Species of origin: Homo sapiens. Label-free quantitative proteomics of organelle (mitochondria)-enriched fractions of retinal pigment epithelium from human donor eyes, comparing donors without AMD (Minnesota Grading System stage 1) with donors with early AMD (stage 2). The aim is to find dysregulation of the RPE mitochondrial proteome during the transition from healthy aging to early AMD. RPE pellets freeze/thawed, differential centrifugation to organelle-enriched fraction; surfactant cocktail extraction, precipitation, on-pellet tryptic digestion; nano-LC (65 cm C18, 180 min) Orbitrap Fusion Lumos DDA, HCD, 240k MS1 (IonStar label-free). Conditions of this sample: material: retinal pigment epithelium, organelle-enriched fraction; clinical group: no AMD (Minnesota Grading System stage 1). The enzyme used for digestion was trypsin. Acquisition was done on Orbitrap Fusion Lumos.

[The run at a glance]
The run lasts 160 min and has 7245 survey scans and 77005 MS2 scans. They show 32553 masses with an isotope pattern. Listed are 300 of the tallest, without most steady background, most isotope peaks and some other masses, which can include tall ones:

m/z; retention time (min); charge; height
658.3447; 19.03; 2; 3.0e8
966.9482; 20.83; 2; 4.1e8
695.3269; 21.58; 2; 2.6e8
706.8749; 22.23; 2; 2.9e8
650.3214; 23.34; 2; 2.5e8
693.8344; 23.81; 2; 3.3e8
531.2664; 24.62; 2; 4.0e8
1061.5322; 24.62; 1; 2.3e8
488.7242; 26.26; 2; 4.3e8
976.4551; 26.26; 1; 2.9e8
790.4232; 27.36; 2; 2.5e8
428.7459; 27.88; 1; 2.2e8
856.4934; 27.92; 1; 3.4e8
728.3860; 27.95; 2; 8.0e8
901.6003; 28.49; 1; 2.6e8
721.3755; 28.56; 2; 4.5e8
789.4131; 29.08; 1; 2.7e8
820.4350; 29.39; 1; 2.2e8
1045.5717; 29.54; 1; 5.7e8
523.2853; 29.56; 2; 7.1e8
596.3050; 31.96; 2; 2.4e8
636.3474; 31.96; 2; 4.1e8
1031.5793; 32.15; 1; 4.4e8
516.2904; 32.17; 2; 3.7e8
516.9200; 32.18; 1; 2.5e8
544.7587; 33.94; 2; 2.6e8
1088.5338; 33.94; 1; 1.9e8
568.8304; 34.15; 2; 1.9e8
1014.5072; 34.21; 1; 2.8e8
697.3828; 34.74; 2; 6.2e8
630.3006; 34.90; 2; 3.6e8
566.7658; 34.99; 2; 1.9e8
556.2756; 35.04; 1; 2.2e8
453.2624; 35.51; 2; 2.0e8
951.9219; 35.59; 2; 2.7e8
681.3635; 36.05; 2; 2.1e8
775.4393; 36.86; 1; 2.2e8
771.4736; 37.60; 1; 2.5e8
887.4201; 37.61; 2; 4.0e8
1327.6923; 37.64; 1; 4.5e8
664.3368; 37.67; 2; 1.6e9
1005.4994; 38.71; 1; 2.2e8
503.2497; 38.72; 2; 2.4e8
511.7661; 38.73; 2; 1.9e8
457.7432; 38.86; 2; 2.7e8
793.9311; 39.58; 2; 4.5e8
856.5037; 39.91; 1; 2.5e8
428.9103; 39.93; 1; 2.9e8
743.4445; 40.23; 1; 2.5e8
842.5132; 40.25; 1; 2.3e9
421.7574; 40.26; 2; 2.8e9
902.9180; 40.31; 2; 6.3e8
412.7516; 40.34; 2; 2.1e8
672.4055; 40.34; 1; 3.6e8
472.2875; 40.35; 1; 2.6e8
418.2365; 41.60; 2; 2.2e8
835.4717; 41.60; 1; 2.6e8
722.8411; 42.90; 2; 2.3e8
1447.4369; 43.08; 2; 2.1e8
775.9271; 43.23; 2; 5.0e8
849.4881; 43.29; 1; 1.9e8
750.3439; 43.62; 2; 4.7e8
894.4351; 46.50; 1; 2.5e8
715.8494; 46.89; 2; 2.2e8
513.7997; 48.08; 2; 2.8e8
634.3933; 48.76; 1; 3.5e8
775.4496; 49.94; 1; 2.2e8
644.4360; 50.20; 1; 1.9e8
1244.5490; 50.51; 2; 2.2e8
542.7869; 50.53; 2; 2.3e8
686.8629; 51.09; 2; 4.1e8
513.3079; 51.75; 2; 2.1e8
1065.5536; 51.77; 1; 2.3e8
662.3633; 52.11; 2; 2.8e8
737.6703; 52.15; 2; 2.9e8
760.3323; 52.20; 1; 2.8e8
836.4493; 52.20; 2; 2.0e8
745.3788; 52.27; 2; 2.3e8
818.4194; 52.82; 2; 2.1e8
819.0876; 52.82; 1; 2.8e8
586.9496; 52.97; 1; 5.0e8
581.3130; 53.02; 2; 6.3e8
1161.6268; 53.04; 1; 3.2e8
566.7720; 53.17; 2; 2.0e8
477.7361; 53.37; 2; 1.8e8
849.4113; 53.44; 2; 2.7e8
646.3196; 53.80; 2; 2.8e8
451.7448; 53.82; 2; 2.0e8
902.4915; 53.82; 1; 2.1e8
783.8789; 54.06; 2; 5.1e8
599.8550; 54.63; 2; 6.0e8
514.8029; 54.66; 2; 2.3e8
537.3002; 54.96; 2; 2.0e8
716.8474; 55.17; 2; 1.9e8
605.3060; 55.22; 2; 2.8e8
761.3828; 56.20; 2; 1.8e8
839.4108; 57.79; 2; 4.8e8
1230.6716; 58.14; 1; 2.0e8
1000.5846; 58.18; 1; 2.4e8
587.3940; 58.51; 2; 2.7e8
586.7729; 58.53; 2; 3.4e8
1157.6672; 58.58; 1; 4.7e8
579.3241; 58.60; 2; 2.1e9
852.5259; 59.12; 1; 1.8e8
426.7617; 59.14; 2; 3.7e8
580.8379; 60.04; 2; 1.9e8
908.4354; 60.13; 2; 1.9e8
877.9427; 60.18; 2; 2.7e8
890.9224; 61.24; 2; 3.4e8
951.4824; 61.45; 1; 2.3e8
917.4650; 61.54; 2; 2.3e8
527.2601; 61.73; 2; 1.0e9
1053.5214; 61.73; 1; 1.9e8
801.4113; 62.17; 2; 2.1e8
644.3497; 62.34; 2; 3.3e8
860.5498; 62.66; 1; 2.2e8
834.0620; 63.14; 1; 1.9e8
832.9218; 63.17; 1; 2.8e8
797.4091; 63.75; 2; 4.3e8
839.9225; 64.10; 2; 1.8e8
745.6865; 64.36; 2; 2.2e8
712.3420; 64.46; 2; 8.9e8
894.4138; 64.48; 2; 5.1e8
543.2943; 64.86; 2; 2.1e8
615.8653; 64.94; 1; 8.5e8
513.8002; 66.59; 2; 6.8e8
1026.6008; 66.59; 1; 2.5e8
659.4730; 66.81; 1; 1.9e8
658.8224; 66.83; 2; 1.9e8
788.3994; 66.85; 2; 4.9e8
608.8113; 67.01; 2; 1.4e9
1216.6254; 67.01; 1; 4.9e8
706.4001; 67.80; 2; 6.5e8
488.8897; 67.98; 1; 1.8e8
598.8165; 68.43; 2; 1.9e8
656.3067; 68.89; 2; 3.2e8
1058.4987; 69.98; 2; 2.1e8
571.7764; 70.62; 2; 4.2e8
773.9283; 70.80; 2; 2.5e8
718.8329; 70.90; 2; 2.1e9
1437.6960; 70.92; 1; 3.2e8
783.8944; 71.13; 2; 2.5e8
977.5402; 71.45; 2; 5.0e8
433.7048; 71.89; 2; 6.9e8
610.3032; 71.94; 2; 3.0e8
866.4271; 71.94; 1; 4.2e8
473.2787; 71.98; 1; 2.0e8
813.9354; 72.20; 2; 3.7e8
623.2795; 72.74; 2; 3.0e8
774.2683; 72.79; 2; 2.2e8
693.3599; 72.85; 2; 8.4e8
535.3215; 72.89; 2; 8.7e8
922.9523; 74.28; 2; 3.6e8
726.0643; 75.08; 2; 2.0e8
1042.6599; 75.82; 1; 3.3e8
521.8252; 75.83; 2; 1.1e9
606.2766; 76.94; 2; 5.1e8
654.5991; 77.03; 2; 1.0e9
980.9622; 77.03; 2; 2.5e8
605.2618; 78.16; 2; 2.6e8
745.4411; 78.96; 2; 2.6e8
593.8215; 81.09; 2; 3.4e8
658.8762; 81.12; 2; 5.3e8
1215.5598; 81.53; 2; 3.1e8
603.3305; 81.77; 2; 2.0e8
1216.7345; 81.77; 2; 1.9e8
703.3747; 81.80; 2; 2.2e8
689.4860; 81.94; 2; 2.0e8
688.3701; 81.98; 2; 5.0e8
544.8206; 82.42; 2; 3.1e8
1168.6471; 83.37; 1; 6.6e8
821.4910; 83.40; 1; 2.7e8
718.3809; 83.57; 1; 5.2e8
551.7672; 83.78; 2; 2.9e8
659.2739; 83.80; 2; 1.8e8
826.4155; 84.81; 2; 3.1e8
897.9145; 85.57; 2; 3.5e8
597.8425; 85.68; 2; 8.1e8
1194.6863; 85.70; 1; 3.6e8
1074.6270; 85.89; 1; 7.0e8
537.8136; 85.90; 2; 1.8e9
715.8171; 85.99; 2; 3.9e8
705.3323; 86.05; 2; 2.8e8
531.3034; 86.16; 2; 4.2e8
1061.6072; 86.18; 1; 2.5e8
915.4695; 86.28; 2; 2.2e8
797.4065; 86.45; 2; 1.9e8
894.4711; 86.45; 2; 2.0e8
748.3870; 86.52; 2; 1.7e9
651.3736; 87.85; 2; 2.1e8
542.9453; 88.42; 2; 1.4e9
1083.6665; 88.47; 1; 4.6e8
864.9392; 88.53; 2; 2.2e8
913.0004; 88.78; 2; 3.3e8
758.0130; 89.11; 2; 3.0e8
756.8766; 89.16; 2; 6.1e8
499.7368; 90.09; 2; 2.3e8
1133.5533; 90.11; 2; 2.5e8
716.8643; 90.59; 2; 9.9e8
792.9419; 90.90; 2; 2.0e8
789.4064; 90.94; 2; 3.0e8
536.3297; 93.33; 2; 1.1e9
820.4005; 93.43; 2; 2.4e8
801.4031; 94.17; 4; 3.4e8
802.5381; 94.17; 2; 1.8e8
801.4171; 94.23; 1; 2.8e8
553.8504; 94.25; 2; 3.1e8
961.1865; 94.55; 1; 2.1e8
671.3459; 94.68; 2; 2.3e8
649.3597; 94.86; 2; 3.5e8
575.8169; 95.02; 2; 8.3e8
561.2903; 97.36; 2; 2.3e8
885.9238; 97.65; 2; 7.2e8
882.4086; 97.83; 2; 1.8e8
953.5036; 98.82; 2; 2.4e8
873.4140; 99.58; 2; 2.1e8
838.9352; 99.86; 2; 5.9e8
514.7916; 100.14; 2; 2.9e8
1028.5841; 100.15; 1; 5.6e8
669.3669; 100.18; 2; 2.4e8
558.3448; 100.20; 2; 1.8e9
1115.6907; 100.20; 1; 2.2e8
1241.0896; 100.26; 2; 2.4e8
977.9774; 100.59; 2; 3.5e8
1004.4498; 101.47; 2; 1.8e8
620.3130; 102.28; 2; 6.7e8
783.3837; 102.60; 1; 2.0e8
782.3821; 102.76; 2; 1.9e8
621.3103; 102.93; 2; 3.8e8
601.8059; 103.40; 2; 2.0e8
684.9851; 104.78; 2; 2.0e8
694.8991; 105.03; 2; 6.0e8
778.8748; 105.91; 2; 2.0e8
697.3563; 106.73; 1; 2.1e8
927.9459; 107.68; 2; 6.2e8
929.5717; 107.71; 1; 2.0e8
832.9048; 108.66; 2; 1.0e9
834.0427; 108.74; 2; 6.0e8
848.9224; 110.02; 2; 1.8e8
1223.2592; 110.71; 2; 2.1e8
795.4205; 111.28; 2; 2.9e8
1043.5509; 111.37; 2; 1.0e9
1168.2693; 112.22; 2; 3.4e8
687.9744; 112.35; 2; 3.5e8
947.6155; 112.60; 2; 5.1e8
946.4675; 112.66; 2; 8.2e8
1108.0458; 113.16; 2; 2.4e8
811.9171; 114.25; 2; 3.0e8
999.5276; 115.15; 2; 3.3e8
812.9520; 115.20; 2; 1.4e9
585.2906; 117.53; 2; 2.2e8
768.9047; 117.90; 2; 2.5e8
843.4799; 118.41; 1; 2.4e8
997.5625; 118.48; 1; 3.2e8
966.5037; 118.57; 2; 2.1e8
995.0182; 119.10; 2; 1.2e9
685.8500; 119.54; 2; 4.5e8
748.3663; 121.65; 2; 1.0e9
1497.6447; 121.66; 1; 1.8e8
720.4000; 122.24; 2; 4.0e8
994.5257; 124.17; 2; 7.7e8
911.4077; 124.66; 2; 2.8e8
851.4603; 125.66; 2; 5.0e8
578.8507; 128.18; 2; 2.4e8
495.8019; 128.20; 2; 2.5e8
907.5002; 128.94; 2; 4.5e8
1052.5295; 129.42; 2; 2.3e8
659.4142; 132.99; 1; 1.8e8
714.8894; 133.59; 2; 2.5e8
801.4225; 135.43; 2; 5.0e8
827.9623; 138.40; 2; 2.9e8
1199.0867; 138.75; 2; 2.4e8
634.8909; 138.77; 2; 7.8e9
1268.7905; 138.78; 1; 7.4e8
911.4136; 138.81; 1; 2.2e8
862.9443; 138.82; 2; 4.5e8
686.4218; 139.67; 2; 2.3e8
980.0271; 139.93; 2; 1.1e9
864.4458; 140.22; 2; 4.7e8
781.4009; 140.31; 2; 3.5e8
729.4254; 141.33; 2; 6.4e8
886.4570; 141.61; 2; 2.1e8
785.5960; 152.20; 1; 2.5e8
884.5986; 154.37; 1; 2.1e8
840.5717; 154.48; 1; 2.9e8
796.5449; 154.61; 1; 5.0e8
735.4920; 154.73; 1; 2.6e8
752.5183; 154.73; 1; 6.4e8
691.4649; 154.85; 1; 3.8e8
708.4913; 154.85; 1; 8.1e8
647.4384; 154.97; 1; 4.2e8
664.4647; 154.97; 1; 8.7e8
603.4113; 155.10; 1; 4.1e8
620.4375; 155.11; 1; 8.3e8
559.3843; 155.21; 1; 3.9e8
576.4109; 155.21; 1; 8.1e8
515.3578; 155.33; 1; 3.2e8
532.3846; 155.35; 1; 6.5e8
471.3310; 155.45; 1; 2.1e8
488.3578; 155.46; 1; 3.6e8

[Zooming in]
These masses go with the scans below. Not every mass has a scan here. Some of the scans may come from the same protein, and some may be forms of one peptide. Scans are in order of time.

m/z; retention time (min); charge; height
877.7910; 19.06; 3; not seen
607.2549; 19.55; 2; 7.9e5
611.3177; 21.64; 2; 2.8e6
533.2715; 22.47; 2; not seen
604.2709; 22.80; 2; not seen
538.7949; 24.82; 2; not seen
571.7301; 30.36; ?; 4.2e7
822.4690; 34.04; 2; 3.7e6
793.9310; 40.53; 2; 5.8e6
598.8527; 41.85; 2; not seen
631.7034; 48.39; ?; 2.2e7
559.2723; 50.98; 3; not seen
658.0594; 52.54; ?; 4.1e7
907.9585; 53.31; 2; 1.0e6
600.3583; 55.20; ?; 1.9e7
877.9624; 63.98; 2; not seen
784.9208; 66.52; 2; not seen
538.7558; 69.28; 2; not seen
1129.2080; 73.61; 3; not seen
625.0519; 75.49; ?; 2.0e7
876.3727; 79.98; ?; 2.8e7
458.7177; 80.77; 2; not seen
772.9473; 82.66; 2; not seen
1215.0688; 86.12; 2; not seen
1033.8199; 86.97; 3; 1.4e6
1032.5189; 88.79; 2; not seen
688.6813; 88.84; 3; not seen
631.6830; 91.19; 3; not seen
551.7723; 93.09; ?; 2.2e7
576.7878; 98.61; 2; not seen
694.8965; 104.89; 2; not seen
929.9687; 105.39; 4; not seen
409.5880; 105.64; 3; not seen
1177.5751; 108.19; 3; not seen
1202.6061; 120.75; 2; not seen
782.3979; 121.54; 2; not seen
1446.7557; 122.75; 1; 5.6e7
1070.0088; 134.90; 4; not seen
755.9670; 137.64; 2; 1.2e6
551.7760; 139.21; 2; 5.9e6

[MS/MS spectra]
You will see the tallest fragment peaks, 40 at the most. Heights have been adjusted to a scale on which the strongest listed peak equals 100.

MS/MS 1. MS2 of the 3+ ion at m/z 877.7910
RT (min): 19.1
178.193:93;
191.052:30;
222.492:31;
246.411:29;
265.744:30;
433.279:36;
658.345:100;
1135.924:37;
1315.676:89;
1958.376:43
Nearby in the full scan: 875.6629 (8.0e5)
Peak annotations: no ion series assigned
Best candidate: no confident match

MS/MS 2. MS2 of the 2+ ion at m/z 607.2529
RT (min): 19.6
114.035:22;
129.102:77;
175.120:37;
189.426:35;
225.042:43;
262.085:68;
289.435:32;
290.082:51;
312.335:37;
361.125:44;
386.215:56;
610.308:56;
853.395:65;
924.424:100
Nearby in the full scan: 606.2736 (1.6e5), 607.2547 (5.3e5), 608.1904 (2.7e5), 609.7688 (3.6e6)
Peak annotations:
* 924.424 = y9+
* 262.085 = a2+
* 853.395 = y8+
* 386.215 = y4+
* 610.308 = y6+
* 290.082 = b2+
* 175.120 = y1+
Best candidate: C[+57.0215]EADQSHGGPR
Confidence: 0.99
Could also be: none found

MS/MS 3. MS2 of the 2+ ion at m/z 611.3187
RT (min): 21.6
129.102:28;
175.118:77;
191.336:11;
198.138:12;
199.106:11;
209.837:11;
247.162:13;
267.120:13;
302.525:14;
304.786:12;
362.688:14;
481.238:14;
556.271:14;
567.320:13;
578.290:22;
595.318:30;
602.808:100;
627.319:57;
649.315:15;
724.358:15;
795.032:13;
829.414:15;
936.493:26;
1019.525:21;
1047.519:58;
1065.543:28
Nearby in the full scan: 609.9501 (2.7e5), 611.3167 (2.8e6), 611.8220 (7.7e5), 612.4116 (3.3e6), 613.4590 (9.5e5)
Peak annotations:
* 602.808 = precursor-NH3++
* 175.118 = y1+
* 1047.519 = b11+
* 627.319 = b7+
* 595.318 = y5+
* 936.493 = y10+
* 578.290 = y5-NH3+
* 1019.525 = a11+
* 481.238 = y4-NH3+
* 362.688 = b8++
Best candidate: REGAAAAPPPER
Confidence: 0.90
Could also be: none found

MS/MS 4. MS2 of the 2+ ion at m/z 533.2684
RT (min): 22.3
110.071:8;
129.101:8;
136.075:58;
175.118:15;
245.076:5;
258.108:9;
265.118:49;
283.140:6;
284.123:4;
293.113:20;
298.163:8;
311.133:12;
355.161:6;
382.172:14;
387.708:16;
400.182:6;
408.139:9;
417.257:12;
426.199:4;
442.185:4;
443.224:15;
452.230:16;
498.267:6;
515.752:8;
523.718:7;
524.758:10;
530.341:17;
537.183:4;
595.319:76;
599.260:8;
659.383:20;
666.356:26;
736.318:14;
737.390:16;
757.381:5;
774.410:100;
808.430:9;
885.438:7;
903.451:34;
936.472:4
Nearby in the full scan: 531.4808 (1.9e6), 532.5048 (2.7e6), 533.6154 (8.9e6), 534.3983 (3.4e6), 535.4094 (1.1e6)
Peak annotations:
* 595.319 = y5+
* 666.356 = y6+
* 737.390 = y7+
* 175.118 = y1+
* 382.172 = b5-H2O+
* 311.133 = b4-H2O+
* 524.758 = precursor-NH3++
* 258.108 = b3+
* 808.430 = y8+
* 298.163 = y5++
* 400.182 = b5+
* 498.267 = y4+
Best candidate: EGAAAAPPPER
Confidence: 0.99
Could also be: none found
Apparently also in the isolation window: YEDEINKR/2 at m/z 533.76, with b2+ 293.113, b3+ 408.139, y3+ 417.257, y4+ 530.341, b4+ 537.183, y5+ 659.383, y6+ 774.410, y7+ 903.451

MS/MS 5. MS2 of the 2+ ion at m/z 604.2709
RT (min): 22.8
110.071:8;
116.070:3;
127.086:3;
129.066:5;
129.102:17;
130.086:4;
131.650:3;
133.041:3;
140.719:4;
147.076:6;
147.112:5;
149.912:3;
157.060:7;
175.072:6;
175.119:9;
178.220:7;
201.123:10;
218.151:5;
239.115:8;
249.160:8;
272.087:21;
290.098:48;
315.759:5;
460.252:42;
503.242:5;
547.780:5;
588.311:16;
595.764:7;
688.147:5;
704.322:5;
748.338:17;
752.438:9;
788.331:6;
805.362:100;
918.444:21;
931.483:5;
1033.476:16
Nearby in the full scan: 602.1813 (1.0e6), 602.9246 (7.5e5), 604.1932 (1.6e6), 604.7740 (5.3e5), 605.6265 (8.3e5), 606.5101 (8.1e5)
Peak annotations:
* 805.362 = y7+
* 290.098 = b3+
* 460.252 = y4+
* 272.087 = b3-H2O+
* 918.444 = y8+
* 748.338 = y6+
* 588.311 = y5+
* 1033.476 = y9+
* 595.764 = precursor-NH3++
* 157.060 = b2-H2O+
* 147.076 = a2+
* 788.331 = y7-NH3+
* 175.072 = b2+
* 133.041 = immonium C(cam)
Best candidate: SSDLGC[+57.0215]QPSRT
Confidence: 0.99
Could also be: none found

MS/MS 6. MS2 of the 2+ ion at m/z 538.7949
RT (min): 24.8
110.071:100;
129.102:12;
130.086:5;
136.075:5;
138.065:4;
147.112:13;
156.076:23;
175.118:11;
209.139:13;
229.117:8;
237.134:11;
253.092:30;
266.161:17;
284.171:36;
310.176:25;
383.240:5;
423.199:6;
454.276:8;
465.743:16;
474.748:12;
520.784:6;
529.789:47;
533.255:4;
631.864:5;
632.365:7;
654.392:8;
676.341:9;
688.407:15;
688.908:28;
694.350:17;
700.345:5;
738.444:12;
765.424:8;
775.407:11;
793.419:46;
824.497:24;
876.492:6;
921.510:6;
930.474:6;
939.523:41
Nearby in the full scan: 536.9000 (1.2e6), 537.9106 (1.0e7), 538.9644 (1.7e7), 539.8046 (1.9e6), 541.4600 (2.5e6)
Peak annotations:
* 110.071 = immonium H
* 529.789 = precursor-H2O++
* 793.419 = b8+
* 939.523 = y9+
* 284.171 = y2+
* 253.092 = b2+
* 824.497 = y8+
* 694.350 = b7+
* 266.161 = y2-H2O+
* 465.743 = b9++
* 209.139 = internal VH-CO
* 147.112 = y1+
* 129.102 = y1-H2O+
* 775.407 = b8-H2O+
* 237.134 = internal VH
* 676.341 = b7-H2O+
* 765.424 = a8+
* 654.392 = y6+
* 454.276 = y4+
* 423.199 = b4+
* 921.510 = y9-H2O+
* 930.474 = b9+
* 383.240 = y3+
* 130.086 = y1-NH3+
Best candidate: HDGITVAVHK
Confidence: 0.99
Could also be: none found

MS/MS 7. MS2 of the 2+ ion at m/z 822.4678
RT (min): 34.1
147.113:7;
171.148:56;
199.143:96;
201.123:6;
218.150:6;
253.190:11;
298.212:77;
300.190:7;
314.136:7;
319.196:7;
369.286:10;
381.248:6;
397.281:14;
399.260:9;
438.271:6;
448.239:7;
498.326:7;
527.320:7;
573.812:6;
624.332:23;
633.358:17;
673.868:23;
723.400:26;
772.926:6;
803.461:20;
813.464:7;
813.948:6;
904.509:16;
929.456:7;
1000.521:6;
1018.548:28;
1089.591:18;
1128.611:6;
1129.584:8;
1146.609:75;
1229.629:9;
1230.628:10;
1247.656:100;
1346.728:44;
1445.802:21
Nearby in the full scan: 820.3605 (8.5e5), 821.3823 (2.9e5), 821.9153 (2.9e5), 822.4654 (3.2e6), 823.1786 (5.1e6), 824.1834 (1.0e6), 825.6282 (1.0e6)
Peak annotations:
* 1247.656 = y13+
* 199.143 = b2+
* 298.212 = b3+
* 1146.609 = y12+
* 171.148 = a2+
* 1346.728 = y14+
* 1018.548 = y10+
* 723.400 = y15++
* 624.332 = y13++
* 673.868 = y14++
* 1445.802 = y15+
* 803.461 = y8+
* 1089.591 = y11+
* 633.358 = y6+
* 904.509 = y9+
* 397.281 = b4+
* 369.286 = a4+
* 1230.628 = y13-NH3+
* 399.260 = internal VVVT
* 1129.584 = y12-NH3+
* 319.196 = y3+
* 300.190 = internal VVT
* 448.239 = y4+
* 498.326 = b5+
* 813.464 = precursor-H2O++
* 147.113 = y1+
* 1128.611 = y12-H2O+
* 813.948 = precursor-NH3++
* 218.150 = y2+
* 201.123 = y2-NH3+
* 772.926 = y16++
* 573.812 = y12++
Best candidate: VVVVTGANTGIGKETAK
Confidence: 0.99
Could also be: none found

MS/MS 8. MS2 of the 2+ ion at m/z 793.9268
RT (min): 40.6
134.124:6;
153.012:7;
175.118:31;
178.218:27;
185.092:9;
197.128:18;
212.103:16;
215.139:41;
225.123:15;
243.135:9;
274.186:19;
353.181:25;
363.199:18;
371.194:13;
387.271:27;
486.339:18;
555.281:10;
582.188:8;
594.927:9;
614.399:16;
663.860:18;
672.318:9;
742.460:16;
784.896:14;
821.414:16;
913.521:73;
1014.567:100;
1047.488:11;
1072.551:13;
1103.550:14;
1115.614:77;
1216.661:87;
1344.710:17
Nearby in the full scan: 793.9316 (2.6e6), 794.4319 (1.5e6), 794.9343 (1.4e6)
Peak annotations:
* 1014.567 = y9+
* 1216.661 = y11+
* 1115.614 = y10+
* 913.521 = y8+
* 215.139 = a2+
* 175.118 = y1+
* 387.271 = y3+
* 353.181 = b3-H2O+
* 274.186 = y2+
* 663.860 = y12-H2O++
* 486.339 = y4+
* 1344.710 = y12+
* 742.460 = y6+
* 614.399 = y5+
* 225.123 = b2-H2O+
* 371.194 = b3+
* 555.281 = b5-H2O+
* 243.135 = b2+
Best candidate: EIQTTTGNQQVLVR
Confidence: 0.99
Could also be: none found

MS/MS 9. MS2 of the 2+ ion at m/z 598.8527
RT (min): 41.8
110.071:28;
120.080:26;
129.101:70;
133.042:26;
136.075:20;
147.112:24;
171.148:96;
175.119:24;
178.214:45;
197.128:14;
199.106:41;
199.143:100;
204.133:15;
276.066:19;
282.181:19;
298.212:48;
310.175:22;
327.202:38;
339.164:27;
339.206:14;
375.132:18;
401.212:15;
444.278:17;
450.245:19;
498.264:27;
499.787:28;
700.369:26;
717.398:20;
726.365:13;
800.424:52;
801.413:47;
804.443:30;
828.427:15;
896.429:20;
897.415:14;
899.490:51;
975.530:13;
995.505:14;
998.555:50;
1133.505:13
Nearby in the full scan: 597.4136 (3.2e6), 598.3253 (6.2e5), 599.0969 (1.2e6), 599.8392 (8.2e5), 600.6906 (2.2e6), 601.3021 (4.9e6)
Relative to scan 7, the neutral mass is about 447.23 Da lighter. Recurring here: scan 7's b2+, b3+ and y1+. Shifted by that mass, divided by the ion's charge: that scan's y13+ to 800.424 (y9+ here), y14+ to 899.490 (y10+ here), y14++ to 450.245 (y10++ here), y15+ to 998.555 (y11+ here), y15++ to 499.787 (y11++ here).
Peak annotations:
* 199.143 = b2+
* 171.148 = a2+
* 129.101 = y1-H2O+
* 800.424 = y9+
* 899.490 = y10+
* 998.555 = y11+
* 298.212 = b3+
* 499.787 = y11++
* 700.369 = y8-NH3+
* 147.112 = y1+
* 282.181 = internal VVT[-18.0106]
* 450.245 = y10++
* 204.133 = y2+
Best candidate: VVVVT[-18.0106]GANTGIGK
Confidence: 0.80
Could also be: VVVVTGANT[-18.0106]GIGK (prob. 0.05)
Positional isomers that this scan does not fully resolve.

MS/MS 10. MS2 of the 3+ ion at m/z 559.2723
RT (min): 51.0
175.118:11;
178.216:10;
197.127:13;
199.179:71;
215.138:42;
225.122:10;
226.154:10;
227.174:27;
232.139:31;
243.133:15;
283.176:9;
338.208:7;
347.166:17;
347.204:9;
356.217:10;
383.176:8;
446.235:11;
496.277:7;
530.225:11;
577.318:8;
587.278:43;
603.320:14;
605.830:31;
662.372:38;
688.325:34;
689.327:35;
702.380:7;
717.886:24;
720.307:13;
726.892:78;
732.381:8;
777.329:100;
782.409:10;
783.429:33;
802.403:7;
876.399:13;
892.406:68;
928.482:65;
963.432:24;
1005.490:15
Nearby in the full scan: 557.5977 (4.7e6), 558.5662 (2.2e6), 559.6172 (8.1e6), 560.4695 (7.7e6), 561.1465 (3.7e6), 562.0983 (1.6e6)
Peak annotations:
* 777.329 = y7+
* 215.138 = a2+
* 232.139 = y2+
* 963.432 = y9+
* 347.166 = y3+
* 243.133 = b2+
* 876.399 = y8+
* 720.307 = y6+
* 175.118 = y1+
* 446.235 = y4+
* 782.409 = b8-H2O+
* 356.217 = b3+
* 225.122 = b2-H2O+
* 496.277 = b5-H2O+
* 338.208 = b3-H2O+
Best candidate: EILGTAQSVGC[+57.0215]NVDGR
Confidence: 0.99
Could also be: none found

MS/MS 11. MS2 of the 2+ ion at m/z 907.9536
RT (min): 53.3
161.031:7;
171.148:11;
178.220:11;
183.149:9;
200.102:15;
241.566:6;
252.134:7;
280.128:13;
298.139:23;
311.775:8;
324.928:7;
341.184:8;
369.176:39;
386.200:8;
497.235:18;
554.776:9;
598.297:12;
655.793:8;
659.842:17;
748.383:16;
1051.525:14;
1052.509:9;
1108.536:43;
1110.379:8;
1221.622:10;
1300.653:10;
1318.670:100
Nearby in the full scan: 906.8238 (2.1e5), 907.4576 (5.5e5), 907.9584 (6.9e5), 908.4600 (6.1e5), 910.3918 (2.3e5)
Peak annotations:
* 1318.670 = y12+
* 1108.536 = y10+
* 369.176 = b4+
* 298.139 = b3+
* 497.235 = b5+
* 659.842 = y12++
* 200.102 = internal AQ
* 1051.525 = y9+
* 280.128 = b3-H2O+
* 598.297 = y5+
* 1221.622 = y11+
* 1300.653 = y12-H2O+
* 554.776 = y10++
* 341.184 = a4+
* 386.200 = y3-H2O+
Best candidate: [-17.0265]-QSVAQPLGPENLHGEQK
Confidence: 0.90
Could also be: none found

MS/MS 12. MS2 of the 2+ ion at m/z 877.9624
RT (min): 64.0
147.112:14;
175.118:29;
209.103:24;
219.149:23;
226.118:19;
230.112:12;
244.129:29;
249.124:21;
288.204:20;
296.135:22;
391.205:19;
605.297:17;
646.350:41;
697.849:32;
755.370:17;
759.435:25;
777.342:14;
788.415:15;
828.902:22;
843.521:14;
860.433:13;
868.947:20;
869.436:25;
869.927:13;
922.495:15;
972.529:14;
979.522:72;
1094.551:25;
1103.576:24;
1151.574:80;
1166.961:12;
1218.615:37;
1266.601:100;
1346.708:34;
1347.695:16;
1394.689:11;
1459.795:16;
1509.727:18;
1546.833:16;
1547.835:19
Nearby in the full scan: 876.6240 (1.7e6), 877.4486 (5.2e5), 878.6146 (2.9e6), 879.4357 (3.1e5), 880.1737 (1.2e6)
Peak annotations:
* 1218.615 = y10+
* 1346.708 = y11+
* 175.118 = y1+
* 209.103 = b2+
* 1103.576 = y9+
* 296.135 = b3+
* 1547.835 = y13+ isotope
* 391.205 = b4-H2O+
* 1459.795 = y12+
* 1546.833 = y13+
Best candidate: AHSIKDMENTLQLVR
Confidence: 0.99
Could also be: none found

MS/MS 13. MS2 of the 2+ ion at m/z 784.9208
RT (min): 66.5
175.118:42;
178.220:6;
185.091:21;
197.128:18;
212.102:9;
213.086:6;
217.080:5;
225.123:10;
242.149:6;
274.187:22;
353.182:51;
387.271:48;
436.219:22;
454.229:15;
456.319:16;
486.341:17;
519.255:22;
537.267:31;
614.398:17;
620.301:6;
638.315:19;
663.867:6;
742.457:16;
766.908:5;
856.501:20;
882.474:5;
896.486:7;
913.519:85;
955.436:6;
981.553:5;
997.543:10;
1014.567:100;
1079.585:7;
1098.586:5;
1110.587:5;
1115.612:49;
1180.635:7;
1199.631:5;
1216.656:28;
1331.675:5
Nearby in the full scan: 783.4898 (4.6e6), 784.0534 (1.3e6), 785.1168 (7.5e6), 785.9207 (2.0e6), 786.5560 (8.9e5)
Compared with scan 8, this peptide measures about 18.01 Da lighter. Recurring here: that scan's y3+, y4+, y5+, y6+, y8+, y9+, y10+ and y11+. Moved by the same mass: that scan's b2+ to 225.123, b3+ to 353.182.
Peak annotations:
* 1014.567 = y9+
* 913.519 = y8+
* 353.182 = b3+
* 1115.612 = y10+
* 387.271 = y3+
* 175.118 = y1+
* 537.267 = b5-H2O+
* 1216.656 = y11+
* 274.187 = y2+
* 436.219 = b4-H2O+
* 856.501 = y7+
* 638.315 = b6-H2O+
* 197.128 = a2+
* 614.398 = y5+
* 486.341 = y4+
* 742.457 = y6+
* 454.229 = b4+
* 225.123 = b2+
* 997.543 = y9-NH3+
* 896.486 = y8-NH3+
* 242.149 = internal IQ
* 1098.586 = y10-NH3+
* 1199.631 = y11-NH3+
Best candidate: [-18.0106]-EIQTTTGNQQVLVR
Confidence: 0.75
Could also be: none found

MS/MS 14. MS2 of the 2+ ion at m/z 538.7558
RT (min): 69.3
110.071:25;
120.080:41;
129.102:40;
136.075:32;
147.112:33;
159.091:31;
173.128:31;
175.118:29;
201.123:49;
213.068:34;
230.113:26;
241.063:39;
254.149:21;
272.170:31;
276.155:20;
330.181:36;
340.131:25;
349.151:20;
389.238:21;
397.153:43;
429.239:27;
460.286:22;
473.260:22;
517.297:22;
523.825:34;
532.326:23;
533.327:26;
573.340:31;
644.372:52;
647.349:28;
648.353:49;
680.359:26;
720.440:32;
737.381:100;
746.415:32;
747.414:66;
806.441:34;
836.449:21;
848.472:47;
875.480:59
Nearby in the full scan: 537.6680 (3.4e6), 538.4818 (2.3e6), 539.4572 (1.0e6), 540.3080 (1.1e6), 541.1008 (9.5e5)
Peak annotations:
* 737.381 = y6+
* 397.153 = b4+
* 129.102 = y1-H2O+
* 241.063 = b2+
* 213.068 = a2+
* 147.112 = y1+
* 136.075 = immonium Y
* 680.359 = y5+
* 340.131 = b3+
* 517.297 = y4+
* 389.238 = y3+
* 254.149 = internal PVG
* 836.449 = y7+
* 349.151 = internal GYQ
* 276.155 = y2+
Best candidate: C[+39.9949]PVGYQLEK
Confidence: 0.75
Could also be: none found

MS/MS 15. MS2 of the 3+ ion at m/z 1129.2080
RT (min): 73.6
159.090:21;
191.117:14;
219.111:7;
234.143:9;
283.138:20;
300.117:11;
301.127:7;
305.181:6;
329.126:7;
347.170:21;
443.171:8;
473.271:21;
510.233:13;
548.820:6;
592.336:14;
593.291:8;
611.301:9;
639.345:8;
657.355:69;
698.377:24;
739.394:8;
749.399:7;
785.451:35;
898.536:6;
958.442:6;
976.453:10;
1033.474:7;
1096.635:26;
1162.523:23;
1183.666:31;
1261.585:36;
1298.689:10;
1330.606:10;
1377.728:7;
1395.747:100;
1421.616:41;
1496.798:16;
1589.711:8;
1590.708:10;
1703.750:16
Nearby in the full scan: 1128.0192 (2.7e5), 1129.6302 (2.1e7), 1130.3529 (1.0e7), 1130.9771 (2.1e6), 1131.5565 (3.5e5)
Peak annotations:
* 1395.747 = y14+
* 657.355 = y7+
* 1421.616 = b12+
* 1261.585 = b11+
* 785.451 = y8+
* 1183.666 = y12+
* 1096.635 = y11+
* 698.377 = y14++
* 1162.523 = b10+
* 473.271 = y5+
* 159.090 = immonium W
* 347.170 = b3+
* 283.138 = internal PAN
* 1496.798 = y15+
* 1703.750 = b15+
* 191.117 = a2+
* 592.336 = y12++
* 510.233 = b4+
* 300.117 = internal PDS
* 1590.708 = b14+ isotope
* 976.453 = b8+
* 1298.689 = y13+
* 234.143 = y2+
* 611.301 = internal PDSPTI
* 1589.711 = b14+
* 639.345 = y7-H2O+
* 443.171 = internal C[+57.0215]PAN
* 219.111 = b2+
* 1033.474 = b9+
* 301.127 = internal NW
* 329.126 = internal C[+57.0215]PA
* 1377.728 = y14-H2O+
* 548.820 = y11++
* 958.442 = b8-H2O+
* 898.536 = y9+
* 305.181 = y3+
Best candidate: AFQYVETHGEVC[+57.0215]PANWTPDSPTIKPSPAASK
Confidence: 0.99
Could also be: none found

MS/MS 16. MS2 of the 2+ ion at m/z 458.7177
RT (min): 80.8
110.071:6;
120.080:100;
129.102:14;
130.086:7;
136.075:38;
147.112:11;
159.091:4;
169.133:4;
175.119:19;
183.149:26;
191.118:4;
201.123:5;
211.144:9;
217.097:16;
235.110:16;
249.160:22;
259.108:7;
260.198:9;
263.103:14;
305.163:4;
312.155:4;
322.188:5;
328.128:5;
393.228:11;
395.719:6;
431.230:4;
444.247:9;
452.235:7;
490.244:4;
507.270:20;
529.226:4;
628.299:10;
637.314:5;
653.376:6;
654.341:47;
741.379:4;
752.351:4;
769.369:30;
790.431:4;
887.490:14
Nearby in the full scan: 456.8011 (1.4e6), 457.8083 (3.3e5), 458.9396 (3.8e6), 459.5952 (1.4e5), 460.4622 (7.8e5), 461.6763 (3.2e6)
Peak annotations:
* 120.080 = immonium F
* 654.341 = y5+
* 769.369 = y6+
* 507.270 = y4+
* 175.119 = y1+
* 235.110 = a2+
* 263.103 = b2+
* 393.228 = y3+
* 322.188 = y2+
* 637.314 = y5-NH3+
* 490.244 = y4-NH3+
* 752.351 = y6-NH3+
* 305.163 = y2-NH3+
Best candidate: FDFNAFR
Confidence: 0.99
Could also be: none found

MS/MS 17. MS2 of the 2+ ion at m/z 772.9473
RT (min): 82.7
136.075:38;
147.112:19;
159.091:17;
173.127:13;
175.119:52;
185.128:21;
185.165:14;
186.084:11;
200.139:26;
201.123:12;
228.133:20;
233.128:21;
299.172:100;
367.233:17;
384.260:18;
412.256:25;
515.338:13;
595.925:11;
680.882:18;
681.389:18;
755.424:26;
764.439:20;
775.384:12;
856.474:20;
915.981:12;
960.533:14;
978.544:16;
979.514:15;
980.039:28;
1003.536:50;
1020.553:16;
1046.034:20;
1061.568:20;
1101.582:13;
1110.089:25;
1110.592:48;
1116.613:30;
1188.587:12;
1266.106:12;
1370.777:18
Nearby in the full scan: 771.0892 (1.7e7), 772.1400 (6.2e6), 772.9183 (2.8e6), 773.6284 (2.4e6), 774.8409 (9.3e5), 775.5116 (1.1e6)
Peak annotations:
* 299.172 = b3+
* 175.119 = y1+
* 1003.536 = y8-NH3+
* 1116.613 = y9-NH3+
* 200.139 = internal NI-CO
* 755.424 = y6-NH3+
* 412.256 = b4+
* 185.128 = b2+
* 856.474 = y7-NH3+
* 764.439 = precursor-NH3++
* 228.133 = internal NI
* 384.260 = a4+
* 1370.777 = b12+
* 681.389 = y11++ isotope
* 680.882 = y11++
* 1020.553 = y8+
* 515.338 = y4+
Best candidate: LANILFTQELARR
Confidence: 0.99
Could also be: none found

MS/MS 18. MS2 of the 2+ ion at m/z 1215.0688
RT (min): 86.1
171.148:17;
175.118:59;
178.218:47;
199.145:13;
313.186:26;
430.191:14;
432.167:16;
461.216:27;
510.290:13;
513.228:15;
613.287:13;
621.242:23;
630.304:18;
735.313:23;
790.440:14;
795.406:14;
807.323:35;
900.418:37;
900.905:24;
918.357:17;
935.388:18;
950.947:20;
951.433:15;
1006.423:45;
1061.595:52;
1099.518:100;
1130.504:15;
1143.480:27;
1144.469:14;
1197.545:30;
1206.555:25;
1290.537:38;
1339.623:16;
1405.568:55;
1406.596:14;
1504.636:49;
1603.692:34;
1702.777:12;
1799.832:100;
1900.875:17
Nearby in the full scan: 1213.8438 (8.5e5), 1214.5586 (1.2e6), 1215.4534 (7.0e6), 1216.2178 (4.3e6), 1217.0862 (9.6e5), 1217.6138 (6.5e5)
Peak annotations:
* 1799.832 = y15+
* 1405.568 = y11+
* 1504.636 = y12+
* 1006.423 = y8+
* 1290.537 = y10+
* 900.418 = y15++
* 807.323 = y6+
* 1603.692 = y13+
* 461.216 = y4+
* 1143.480 = y9+
* 313.186 = b3+
* 1206.555 = precursor-NH3++
* 621.242 = y5+
* 950.947 = y16++
* 630.304 = b6+
* 935.388 = y7+
* 1900.875 = y16+
* 171.148 = a2+
* 918.357 = y7-NH3+
* 430.191 = internal VNSE
* 613.287 = b6-NH3+
* 199.145 = b2+
* 510.290 = internal PVVVD
* 1702.777 = y14+
Best candidate: VVNSETPVVVDFHAQWC[+57.0215]GPC[+57.0215]K
Confidence: 0.99
Could also be: none found

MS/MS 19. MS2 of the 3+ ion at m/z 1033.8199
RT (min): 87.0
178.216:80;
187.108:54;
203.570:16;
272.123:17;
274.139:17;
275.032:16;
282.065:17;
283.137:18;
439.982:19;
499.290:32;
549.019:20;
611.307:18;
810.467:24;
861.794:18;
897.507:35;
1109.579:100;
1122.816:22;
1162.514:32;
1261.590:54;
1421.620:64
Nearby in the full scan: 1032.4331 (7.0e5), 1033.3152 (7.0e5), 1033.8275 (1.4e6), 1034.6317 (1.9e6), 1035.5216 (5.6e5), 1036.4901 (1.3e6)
Relative to scan 15, this peptide measures about 286.16 Da lighter. Recurring here: that scan's b10+, b11+ and b12+. Moved by the same mass: that scan's y5+ to 187.108 (y2+ here), y8+ to 499.290 (y5+ here), y11+ to 810.467 (y8+ here), y12+ to 897.507 (y9+ here), y14+ to 1109.579 (y11+ here).
Peak annotations:
* 1109.579 = y11+
* 1421.620 = b12+
* 1261.590 = b11+
* 187.108 = y2+
* 897.507 = y9+
* 1162.514 = b10+
* 499.290 = y5+
* 810.467 = y8+
* 611.307 = internal PDSPTI
* 274.139 = y3+
Best candidate: AFQYVETHGEVC[+57.0215]PANWTPDSPTIKPSPA
Confidence: 0.90
Could also be: none found

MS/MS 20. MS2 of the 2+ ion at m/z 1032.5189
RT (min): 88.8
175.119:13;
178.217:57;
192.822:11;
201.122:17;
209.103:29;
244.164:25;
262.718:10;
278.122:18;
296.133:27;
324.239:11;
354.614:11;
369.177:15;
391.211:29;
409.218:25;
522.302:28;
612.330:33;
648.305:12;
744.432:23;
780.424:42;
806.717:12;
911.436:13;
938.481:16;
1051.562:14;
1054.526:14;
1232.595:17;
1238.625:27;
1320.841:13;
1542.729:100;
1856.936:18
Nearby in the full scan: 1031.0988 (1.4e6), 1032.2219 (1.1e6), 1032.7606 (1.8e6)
Peak annotations:
* 1542.729 = y14+
* 209.103 = b2+
* 391.211 = b4-H2O+
* 522.302 = b5+
* 296.133 = b3+
* 409.218 = b4+
* 278.122 = b3-H2O+
* 201.122 = internal SL
* 175.119 = y1+
Best candidate: AHSLLPVDDAINGLSEEQR
Confidence: 0.90
Could also be: none found

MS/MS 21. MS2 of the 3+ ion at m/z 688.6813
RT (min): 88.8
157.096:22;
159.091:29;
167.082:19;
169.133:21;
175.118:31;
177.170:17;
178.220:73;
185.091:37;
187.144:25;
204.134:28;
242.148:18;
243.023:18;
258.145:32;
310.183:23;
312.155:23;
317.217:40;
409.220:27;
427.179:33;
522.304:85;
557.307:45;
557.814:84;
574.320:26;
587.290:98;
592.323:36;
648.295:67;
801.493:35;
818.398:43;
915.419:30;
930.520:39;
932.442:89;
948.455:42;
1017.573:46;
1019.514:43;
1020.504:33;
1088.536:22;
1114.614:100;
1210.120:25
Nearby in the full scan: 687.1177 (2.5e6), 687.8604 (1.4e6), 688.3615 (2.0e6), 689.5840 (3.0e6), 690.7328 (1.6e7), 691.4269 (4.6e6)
Same neutral mass as scan 20, at another charge and at about the same time. The peaks in common include that scan's b4+, b5+ and y1+.
Peak annotations:
* 932.442 = y8+
* 522.304 = b5+
* 648.295 = y5+
* 1019.514 = b10+
* 818.398 = y7+
* 258.145 = internal GLS
* 175.118 = y1+
* 915.419 = y8-NH3+
* 409.220 = b4+
* 310.183 = b6++
* 312.155 = internal PVD
Best candidate: AHSLLPVDDAINGLSEEQR
Confidence: 0.90
Could also be: none found

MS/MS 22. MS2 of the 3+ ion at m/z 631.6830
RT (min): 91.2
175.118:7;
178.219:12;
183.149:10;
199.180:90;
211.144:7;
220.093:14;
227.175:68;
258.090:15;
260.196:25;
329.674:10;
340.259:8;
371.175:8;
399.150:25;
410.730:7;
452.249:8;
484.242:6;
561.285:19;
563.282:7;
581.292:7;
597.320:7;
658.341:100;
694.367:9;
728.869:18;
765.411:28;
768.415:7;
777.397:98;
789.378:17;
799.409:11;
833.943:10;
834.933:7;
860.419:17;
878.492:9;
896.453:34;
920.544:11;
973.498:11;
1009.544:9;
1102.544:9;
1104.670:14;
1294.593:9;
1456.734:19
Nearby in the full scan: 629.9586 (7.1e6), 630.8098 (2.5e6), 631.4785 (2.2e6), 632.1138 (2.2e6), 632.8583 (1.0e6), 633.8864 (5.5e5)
Peak annotations:
* 658.341 = y6+
* 777.397 = y14++
* 199.180 = a2+
* 227.175 = b2+
* 260.196 = y2+
* 399.150 = internal PGED
* 561.285 = y5+
* 1456.734 = y13+
* 728.869 = y13++
* 789.378 = y7+
* 860.419 = y8+
* 1104.670 = b10+
* 920.544 = b8+
* 973.498 = y9+
* 833.943 = y15++
* 329.674 = y6++
* 183.149 = internal LP-CO
* 1102.544 = y10+
* 452.249 = internal PPEK
* 340.259 = b3+
* 597.320 = internal PEKEL
* 211.144 = internal LP
* 581.292 = internal PPEKE
* 484.242 = internal PEKE
Best candidate: IILPPEKELAMPGEDLK
Confidence: 0.99
Could also be: none found

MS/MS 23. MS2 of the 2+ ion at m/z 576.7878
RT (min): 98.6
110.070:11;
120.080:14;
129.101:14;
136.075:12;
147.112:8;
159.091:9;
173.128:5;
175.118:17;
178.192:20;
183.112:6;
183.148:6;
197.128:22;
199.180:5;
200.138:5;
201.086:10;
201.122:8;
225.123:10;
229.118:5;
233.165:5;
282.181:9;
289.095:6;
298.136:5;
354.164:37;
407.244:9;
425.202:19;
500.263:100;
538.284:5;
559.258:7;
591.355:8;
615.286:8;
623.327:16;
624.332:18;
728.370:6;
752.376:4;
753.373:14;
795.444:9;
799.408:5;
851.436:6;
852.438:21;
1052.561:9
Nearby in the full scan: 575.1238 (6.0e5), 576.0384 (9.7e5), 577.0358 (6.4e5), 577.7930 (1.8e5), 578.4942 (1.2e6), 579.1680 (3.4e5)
Peak annotations:
* 500.263 = y4+
* 354.164 = b3+
* 197.128 = a2+
* 425.202 = b4+
* 175.118 = y1+
* 201.086 = internal EA
* 225.123 = b2+
* 615.286 = y5+
* 201.122 = internal LD-CO
* 728.370 = y6+
* 799.408 = y7+
* 229.118 = internal LD
* 538.284 = b5+
Best candidate: [-17.0265]-QIEALDPPMR
Confidence: 0.99
Could also be: none found

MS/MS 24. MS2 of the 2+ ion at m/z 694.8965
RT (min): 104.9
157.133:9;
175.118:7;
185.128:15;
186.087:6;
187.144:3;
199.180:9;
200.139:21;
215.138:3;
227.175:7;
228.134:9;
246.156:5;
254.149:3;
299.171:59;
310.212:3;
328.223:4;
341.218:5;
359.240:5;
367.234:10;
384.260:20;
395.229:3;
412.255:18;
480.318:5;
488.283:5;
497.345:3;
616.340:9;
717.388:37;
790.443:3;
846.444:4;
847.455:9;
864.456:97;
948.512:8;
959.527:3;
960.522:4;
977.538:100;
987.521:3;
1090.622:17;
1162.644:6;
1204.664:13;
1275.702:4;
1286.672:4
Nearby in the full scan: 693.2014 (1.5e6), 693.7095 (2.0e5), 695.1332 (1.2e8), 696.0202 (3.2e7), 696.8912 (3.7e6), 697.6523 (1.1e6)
Compared with scan 17, this peptide measures about 156.10 Da lighter. Shared peaks include that scan's b2+, b3+, b4+ and y1+. Shifted by that mass: that scan's y4+ to 359.240 (y3+ here), y8+ to 864.456 (y7+ here).
Peak annotations:
* 977.538 = y8+
* 864.456 = y7+
* 299.171 = b3+
* 717.388 = y6+
* 200.139 = internal NI-CO
* 384.260 = a4+
* 412.255 = b4+
* 1090.622 = y9+
* 185.128 = b2+
* 1204.664 = y10+
* 157.133 = a2+
* 616.340 = y5+
* 228.134 = internal NI
* 175.118 = y1+
* 186.087 = internal AN
* 341.218 = internal NIL
* 246.156 = y2+
* 359.240 = y3+
* 488.283 = y4+
* 1275.702 = y11+
* 846.444 = y7-H2O+
* 960.522 = y8-NH3+
* 959.527 = y8-H2O+
* 395.229 = b4-NH3+
Best candidate: LANILFTQELAR
Confidence: 0.99
Could also be: none found
Apparently also in the isolation window: IITLTGPTNAIFK/2 at m/z 694.91, with b2+ 227.175, b3+ 328.223, y7+ 790.443, y9+ 948.512, y11+ 1162.644

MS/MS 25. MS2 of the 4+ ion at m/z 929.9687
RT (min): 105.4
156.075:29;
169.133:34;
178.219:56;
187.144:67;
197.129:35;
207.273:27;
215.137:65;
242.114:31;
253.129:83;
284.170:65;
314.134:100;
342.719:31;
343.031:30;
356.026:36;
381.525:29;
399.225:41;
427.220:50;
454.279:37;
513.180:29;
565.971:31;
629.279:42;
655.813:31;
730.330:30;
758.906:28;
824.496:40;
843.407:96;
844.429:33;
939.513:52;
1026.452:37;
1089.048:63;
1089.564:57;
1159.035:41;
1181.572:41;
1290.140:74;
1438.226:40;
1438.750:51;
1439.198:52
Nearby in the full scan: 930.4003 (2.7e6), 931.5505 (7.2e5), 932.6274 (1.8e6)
Against scan 6, the neutral mass is about 2640.27 Da heavier. Recurring here: scan 6's y2+, y4+, y8+ and y9+.
Peak annotations:
* 314.134 = internal DPT
* 843.407 = b8+
* 1290.140 = y23++
* 187.144 = a2+
* 284.170 = y2+
* 215.137 = b2+
* 1089.048 = y20++
* 939.513 = y9+
* 427.220 = internal PTDI
* 824.496 = y8+
* 454.279 = y4+
* 197.129 = b2-H2O+
* 730.330 = b7+
Best candidate: LTSDPTDIPVVC[+57.0215]LESDNGNIMIQKHDGITVAVHK
Confidence: 0.90
Could also be: none found

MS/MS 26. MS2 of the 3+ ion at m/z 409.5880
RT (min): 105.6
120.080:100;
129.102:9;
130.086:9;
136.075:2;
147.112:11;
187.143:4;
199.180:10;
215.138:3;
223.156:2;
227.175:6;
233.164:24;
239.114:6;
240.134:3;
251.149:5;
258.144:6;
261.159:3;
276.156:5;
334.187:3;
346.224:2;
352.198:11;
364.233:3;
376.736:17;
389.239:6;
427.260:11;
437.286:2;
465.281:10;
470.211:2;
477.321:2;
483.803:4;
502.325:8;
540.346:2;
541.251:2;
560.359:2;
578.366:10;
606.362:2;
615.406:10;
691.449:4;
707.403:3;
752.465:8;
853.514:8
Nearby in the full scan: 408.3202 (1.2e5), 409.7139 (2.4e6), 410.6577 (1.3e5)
Peak annotations:
* 120.080 = immonium F
* 233.164 = a2+
* 376.736 = y6++
* 147.112 = y1+
* 427.260 = y7++
* 352.198 = internal LTH
* 615.406 = y5+
* 199.180 = internal LL-CO
* 465.281 = internal LLTH
* 130.086 = y1-NH3+
* 129.102 = y1-H2O+
* 752.465 = y6+
* 853.514 = y7+
* 502.325 = y4+
* 227.175 = internal LL
* 239.114 = internal TH
* 258.144 = y2-H2O+
* 389.239 = y3+
* 276.156 = y2+
* 251.149 = internal HL
* 483.803 = y8++
* 187.143 = internal LT-CO
* 364.233 = internal HLL
* 261.159 = b2+
* 215.138 = internal LT
* 334.187 = internal LTH-H2O
* 477.321 = internal HLLL
* 223.156 = internal HL-CO
* 540.346 = y9++
Best candidate: FLLTHLLLEK
Confidence: 0.99
Could also be: none found

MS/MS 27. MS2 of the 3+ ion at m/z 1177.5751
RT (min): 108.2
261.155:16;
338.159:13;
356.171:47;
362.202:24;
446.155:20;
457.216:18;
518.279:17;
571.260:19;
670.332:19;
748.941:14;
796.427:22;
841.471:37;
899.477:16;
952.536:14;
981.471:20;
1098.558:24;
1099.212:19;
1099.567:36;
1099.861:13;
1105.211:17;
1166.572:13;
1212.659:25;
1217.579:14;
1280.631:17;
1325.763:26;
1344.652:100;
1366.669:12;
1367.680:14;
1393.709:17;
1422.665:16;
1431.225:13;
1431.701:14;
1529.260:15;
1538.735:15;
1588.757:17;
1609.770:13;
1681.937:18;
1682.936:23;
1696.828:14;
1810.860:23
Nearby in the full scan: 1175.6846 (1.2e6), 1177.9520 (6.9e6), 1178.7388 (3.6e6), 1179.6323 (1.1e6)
Peak annotations: no ion series assigned
Best candidate: no reliable match

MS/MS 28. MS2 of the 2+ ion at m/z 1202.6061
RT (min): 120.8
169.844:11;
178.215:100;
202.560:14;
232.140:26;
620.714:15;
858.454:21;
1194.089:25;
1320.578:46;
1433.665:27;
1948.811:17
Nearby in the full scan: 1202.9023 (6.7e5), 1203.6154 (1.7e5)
Peak annotations:
* 1320.578 = y13+
* 1433.665 = y14+
* 232.140 = y2+
* 1194.089 = precursor-NH3++
* 858.454 = b8+
Best candidate: ELSGTIKEILGTAQSVGC[+57.0215]NVDGR
Confidence: 0.60
Could also be: none found

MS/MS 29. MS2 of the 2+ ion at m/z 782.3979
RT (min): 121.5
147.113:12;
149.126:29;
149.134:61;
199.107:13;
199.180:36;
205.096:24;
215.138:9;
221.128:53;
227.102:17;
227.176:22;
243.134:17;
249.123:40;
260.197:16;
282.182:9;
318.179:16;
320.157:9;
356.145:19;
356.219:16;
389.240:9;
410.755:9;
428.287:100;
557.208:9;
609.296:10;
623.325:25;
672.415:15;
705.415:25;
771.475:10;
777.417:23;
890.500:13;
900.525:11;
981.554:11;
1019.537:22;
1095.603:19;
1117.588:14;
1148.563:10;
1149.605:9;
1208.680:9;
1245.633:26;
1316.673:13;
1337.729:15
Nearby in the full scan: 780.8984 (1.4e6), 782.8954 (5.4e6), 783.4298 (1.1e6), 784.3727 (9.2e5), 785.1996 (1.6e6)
Peak annotations:
* 428.287 = y4+
* 205.096 = b2+
* 260.197 = y2+
* 318.179 = b3+
* 672.415 = y6+
* 1117.588 = y10+
* 147.113 = y1+
* 900.525 = y8+
* 771.475 = y7+
* 282.182 = internal IPA
Best candidate: FGLEGC[+57.0215]EVMIPALK
Confidence: 0.99
Could also be: none found

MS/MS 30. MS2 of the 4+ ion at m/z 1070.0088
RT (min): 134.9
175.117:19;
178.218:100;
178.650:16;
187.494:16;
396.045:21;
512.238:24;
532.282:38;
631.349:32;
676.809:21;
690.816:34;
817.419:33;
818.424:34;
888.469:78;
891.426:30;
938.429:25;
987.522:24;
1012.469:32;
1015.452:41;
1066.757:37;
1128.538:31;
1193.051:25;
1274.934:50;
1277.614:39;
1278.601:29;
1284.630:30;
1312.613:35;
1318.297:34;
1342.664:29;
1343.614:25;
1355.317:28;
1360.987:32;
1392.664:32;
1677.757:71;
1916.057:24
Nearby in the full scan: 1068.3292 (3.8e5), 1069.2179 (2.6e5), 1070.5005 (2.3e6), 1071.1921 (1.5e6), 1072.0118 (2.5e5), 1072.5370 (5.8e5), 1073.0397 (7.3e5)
Peak annotations:
* 888.469 = y8+
* 1274.934 = y35+++
* 1277.614 = y23++
* 532.282 = y5+
* 690.816 = b13++
* 818.424 = y7+ isotope
* 817.419 = y7+
* 1392.664 = y25++
* 631.349 = y6+
* 1284.630 = y11+
* 987.522 = y9+
* 512.238 = b5+
* 175.117 = y1+
Best candidate: TPQQGAQTSLHC[+57.0215]ALTEGLEILSGNHFSDC[+57.0215]HVAWVSAQAR
Confidence: 0.90
Could also be: none found

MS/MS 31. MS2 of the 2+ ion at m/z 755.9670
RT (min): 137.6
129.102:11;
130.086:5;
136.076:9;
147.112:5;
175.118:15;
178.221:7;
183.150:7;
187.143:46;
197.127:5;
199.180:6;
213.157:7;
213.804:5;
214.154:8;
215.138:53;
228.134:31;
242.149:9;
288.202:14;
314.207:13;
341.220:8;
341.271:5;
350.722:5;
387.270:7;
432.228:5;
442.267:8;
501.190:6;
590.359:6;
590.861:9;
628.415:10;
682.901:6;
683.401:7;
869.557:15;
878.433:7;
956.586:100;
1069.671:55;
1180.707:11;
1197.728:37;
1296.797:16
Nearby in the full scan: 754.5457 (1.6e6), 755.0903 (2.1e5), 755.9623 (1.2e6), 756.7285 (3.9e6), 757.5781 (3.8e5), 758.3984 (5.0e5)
Peak annotations:
* 956.586 = y8+
* 1069.671 = y9+
* 215.138 = b2+
* 187.143 = a2+
* 1197.728 = y10+
* 228.134 = internal VQ
* 1296.797 = y11+
* 175.118 = y1+
* 869.557 = y7+
* 288.202 = y2+
* 314.207 = b3+
* 1180.707 = y10-NH3+
* 628.415 = y5+
* 242.149 = internal QL
* 590.861 = y10-NH3++
* 442.267 = b4+
* 214.154 = internal QL-CO
* 341.220 = internal LVQ
* 387.270 = y3+
* 213.157 = internal LV
* 590.359 = y10-H2O++
* 197.127 = b2-H2O+
Best candidate: TLVQLSLQQLVLR
Confidence: 0.99
Could also be: none found

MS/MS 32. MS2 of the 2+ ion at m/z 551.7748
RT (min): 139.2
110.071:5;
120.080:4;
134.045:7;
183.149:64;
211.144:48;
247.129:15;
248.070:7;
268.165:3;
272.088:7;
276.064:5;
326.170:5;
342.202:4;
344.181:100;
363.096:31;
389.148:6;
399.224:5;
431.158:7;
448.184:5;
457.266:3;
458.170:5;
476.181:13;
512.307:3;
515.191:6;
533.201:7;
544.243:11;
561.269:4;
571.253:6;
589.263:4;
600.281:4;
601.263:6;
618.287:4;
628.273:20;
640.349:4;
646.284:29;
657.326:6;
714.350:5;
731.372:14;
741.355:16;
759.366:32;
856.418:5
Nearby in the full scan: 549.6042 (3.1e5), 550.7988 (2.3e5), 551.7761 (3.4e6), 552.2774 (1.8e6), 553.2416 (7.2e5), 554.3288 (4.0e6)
Peak annotations:
* 344.181 = y3+
* 183.149 = internal LP-CO
* 211.144 = internal LP
* 759.366 = b7+
* 363.096 = b3+
* 646.284 = b6+
* 628.273 = b6-H2O+
* 741.355 = b7-H2O+
* 247.129 = y2+
* 731.372 = a7+
* 476.181 = b4+
* 248.070 = b2+
* 134.045 = y1+
* 389.148 = internal C[+57.0215]DL
* 571.253 = b5-H2O+
* 448.184 = a4+
* 399.224 = internal DLLG
* 276.064 = internal C[+57.0215]D
* 326.170 = y3-H2O+
* 458.170 = b4-H2O+
* 856.418 = b8+
* 589.263 = b5+
* 342.202 = internal DLL
* 618.287 = a6+
* 561.269 = a5+
* 457.266 = y4+
* 268.165 = internal GLP
Best candidate: SC[+57.0215]DLLGLPID
Confidence: 0.99
Could also be: none found

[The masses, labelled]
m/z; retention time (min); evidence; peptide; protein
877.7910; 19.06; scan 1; unknown; -
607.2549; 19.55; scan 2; C[+57.0215]EADQSHGGPR; TRAFD1
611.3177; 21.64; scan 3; REGAAAAPPPER; ERMP1
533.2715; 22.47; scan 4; EGAAAAPPPER; ERMP1
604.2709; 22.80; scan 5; SSDLGC[+57.0215]QPSRT; TMEM192
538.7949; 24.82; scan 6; HDGITVAVHK; LAMTOR5
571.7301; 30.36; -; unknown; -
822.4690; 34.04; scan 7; VVVVTGANTGIGKETAK; RDH11
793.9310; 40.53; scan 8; EIQTTTGNQQVLVR; RDH11
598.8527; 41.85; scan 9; VVVVT[-18.0106]GANTGIGK (site uncertain); RDH11
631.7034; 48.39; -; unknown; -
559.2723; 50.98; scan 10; EILGTAQSVGC[+57.0215]NVDGR; RPL12
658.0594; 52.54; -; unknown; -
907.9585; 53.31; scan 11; [-17.0265]-QSVAQPLGPENLHGEQK; USP20
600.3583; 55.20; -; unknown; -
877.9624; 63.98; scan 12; AHSIKDMENTLQLVR; NAXD
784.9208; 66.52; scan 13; [-18.0106]-EIQTTTGNQQVLVR (uncertain); RDH11, if the peptide is right
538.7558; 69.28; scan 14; C[+39.9949]PVGYQLEK (uncertain); HEG1, if the peptide is right
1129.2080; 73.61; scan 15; AFQYVETHGEVC[+57.0215]PANWTPDSPTIKPSPAASK; PRDX3
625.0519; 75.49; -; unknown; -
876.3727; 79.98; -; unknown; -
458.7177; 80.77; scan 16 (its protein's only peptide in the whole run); FDFNAFR; MAN1C1 (rests on one peptide)
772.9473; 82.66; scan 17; LANILFTQELARR; RDH11
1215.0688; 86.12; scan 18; VVNSETPVVVDFHAQWC[+57.0215]GPC[+57.0215]K; TXN2
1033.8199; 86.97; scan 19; AFQYVETHGEVC[+57.0215]PANWTPDSPTIKPSPA; PRDX3
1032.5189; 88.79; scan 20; AHSLLPVDDAINGLSEEQR; IVD
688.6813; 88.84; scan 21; AHSLLPVDDAINGLSEEQR; IVD
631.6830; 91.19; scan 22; IILPPEKELAMPGEDLK; TUFM
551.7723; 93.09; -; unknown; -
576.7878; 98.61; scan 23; [-17.0265]-QIEALDPPMR; TRAFD1
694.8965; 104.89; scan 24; LANILFTQELAR; RDH11
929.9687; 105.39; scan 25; LTSDPTDIPVVC[+57.0215]LESDNGNIMIQKHDGITVAVHK; LAMTOR5
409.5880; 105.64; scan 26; FLLTHLLLEK; RDH11
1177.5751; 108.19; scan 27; unknown; -
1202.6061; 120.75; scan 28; ELSGTIKEILGTAQSVGC[+57.0215]NVDGR (uncertain); RPL12, if the peptide is right
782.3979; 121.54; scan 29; FGLEGC[+57.0215]EVMIPALK; OGDHL
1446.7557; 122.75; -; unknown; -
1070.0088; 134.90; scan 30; TPQQGAQTSLHC[+57.0215]ALTEGLEILSGNHFSDC[+57.0215]HVAWVSAQAR; RDH11
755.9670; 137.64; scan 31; TLVQLSLQQLVLR; ERMP1
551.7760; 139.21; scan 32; SC[+57.0215]DLLGLPID; RDH11

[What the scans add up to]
- Scans 2 and 23: 2 peptides of TRAF-type zinc finger domain-containing protein 1 (TRAFD1, O14545). These scans cover residues 171-180 and 267-277 of its 582 residues.
- Scans 3, 4 and 31: 3 peptides of Endoplasmic reticulum metallopeptidase 1 (ERMP1, Q7Z2K6). These scans cover residues 20-31 and 86-98 of its 904 residues.
- Scans 6 and 25: 2 peptides of Ragulator complex protein LAMTOR5 (LAMTOR5, O43504). These scans cover residues 55-88 of its 91 residues.
- Scans 7, 8, 9, 17, 24, 26, 30 and 32: 8 peptides of Retinol dehydrogenase 11 (RDH11, Q8TC12). These scans cover residues 43-59, 84-97, 154-163, 207-219, 259-297 and 309-318 of its 318 residues. Scan 13 may belong here too.
- Scans 15 and 19: 2 peptides of Thioredoxin-dependent peroxide reductase, mitochondrial (PRDX3, P30048). These scans cover residues 218-248 of its 256 residues.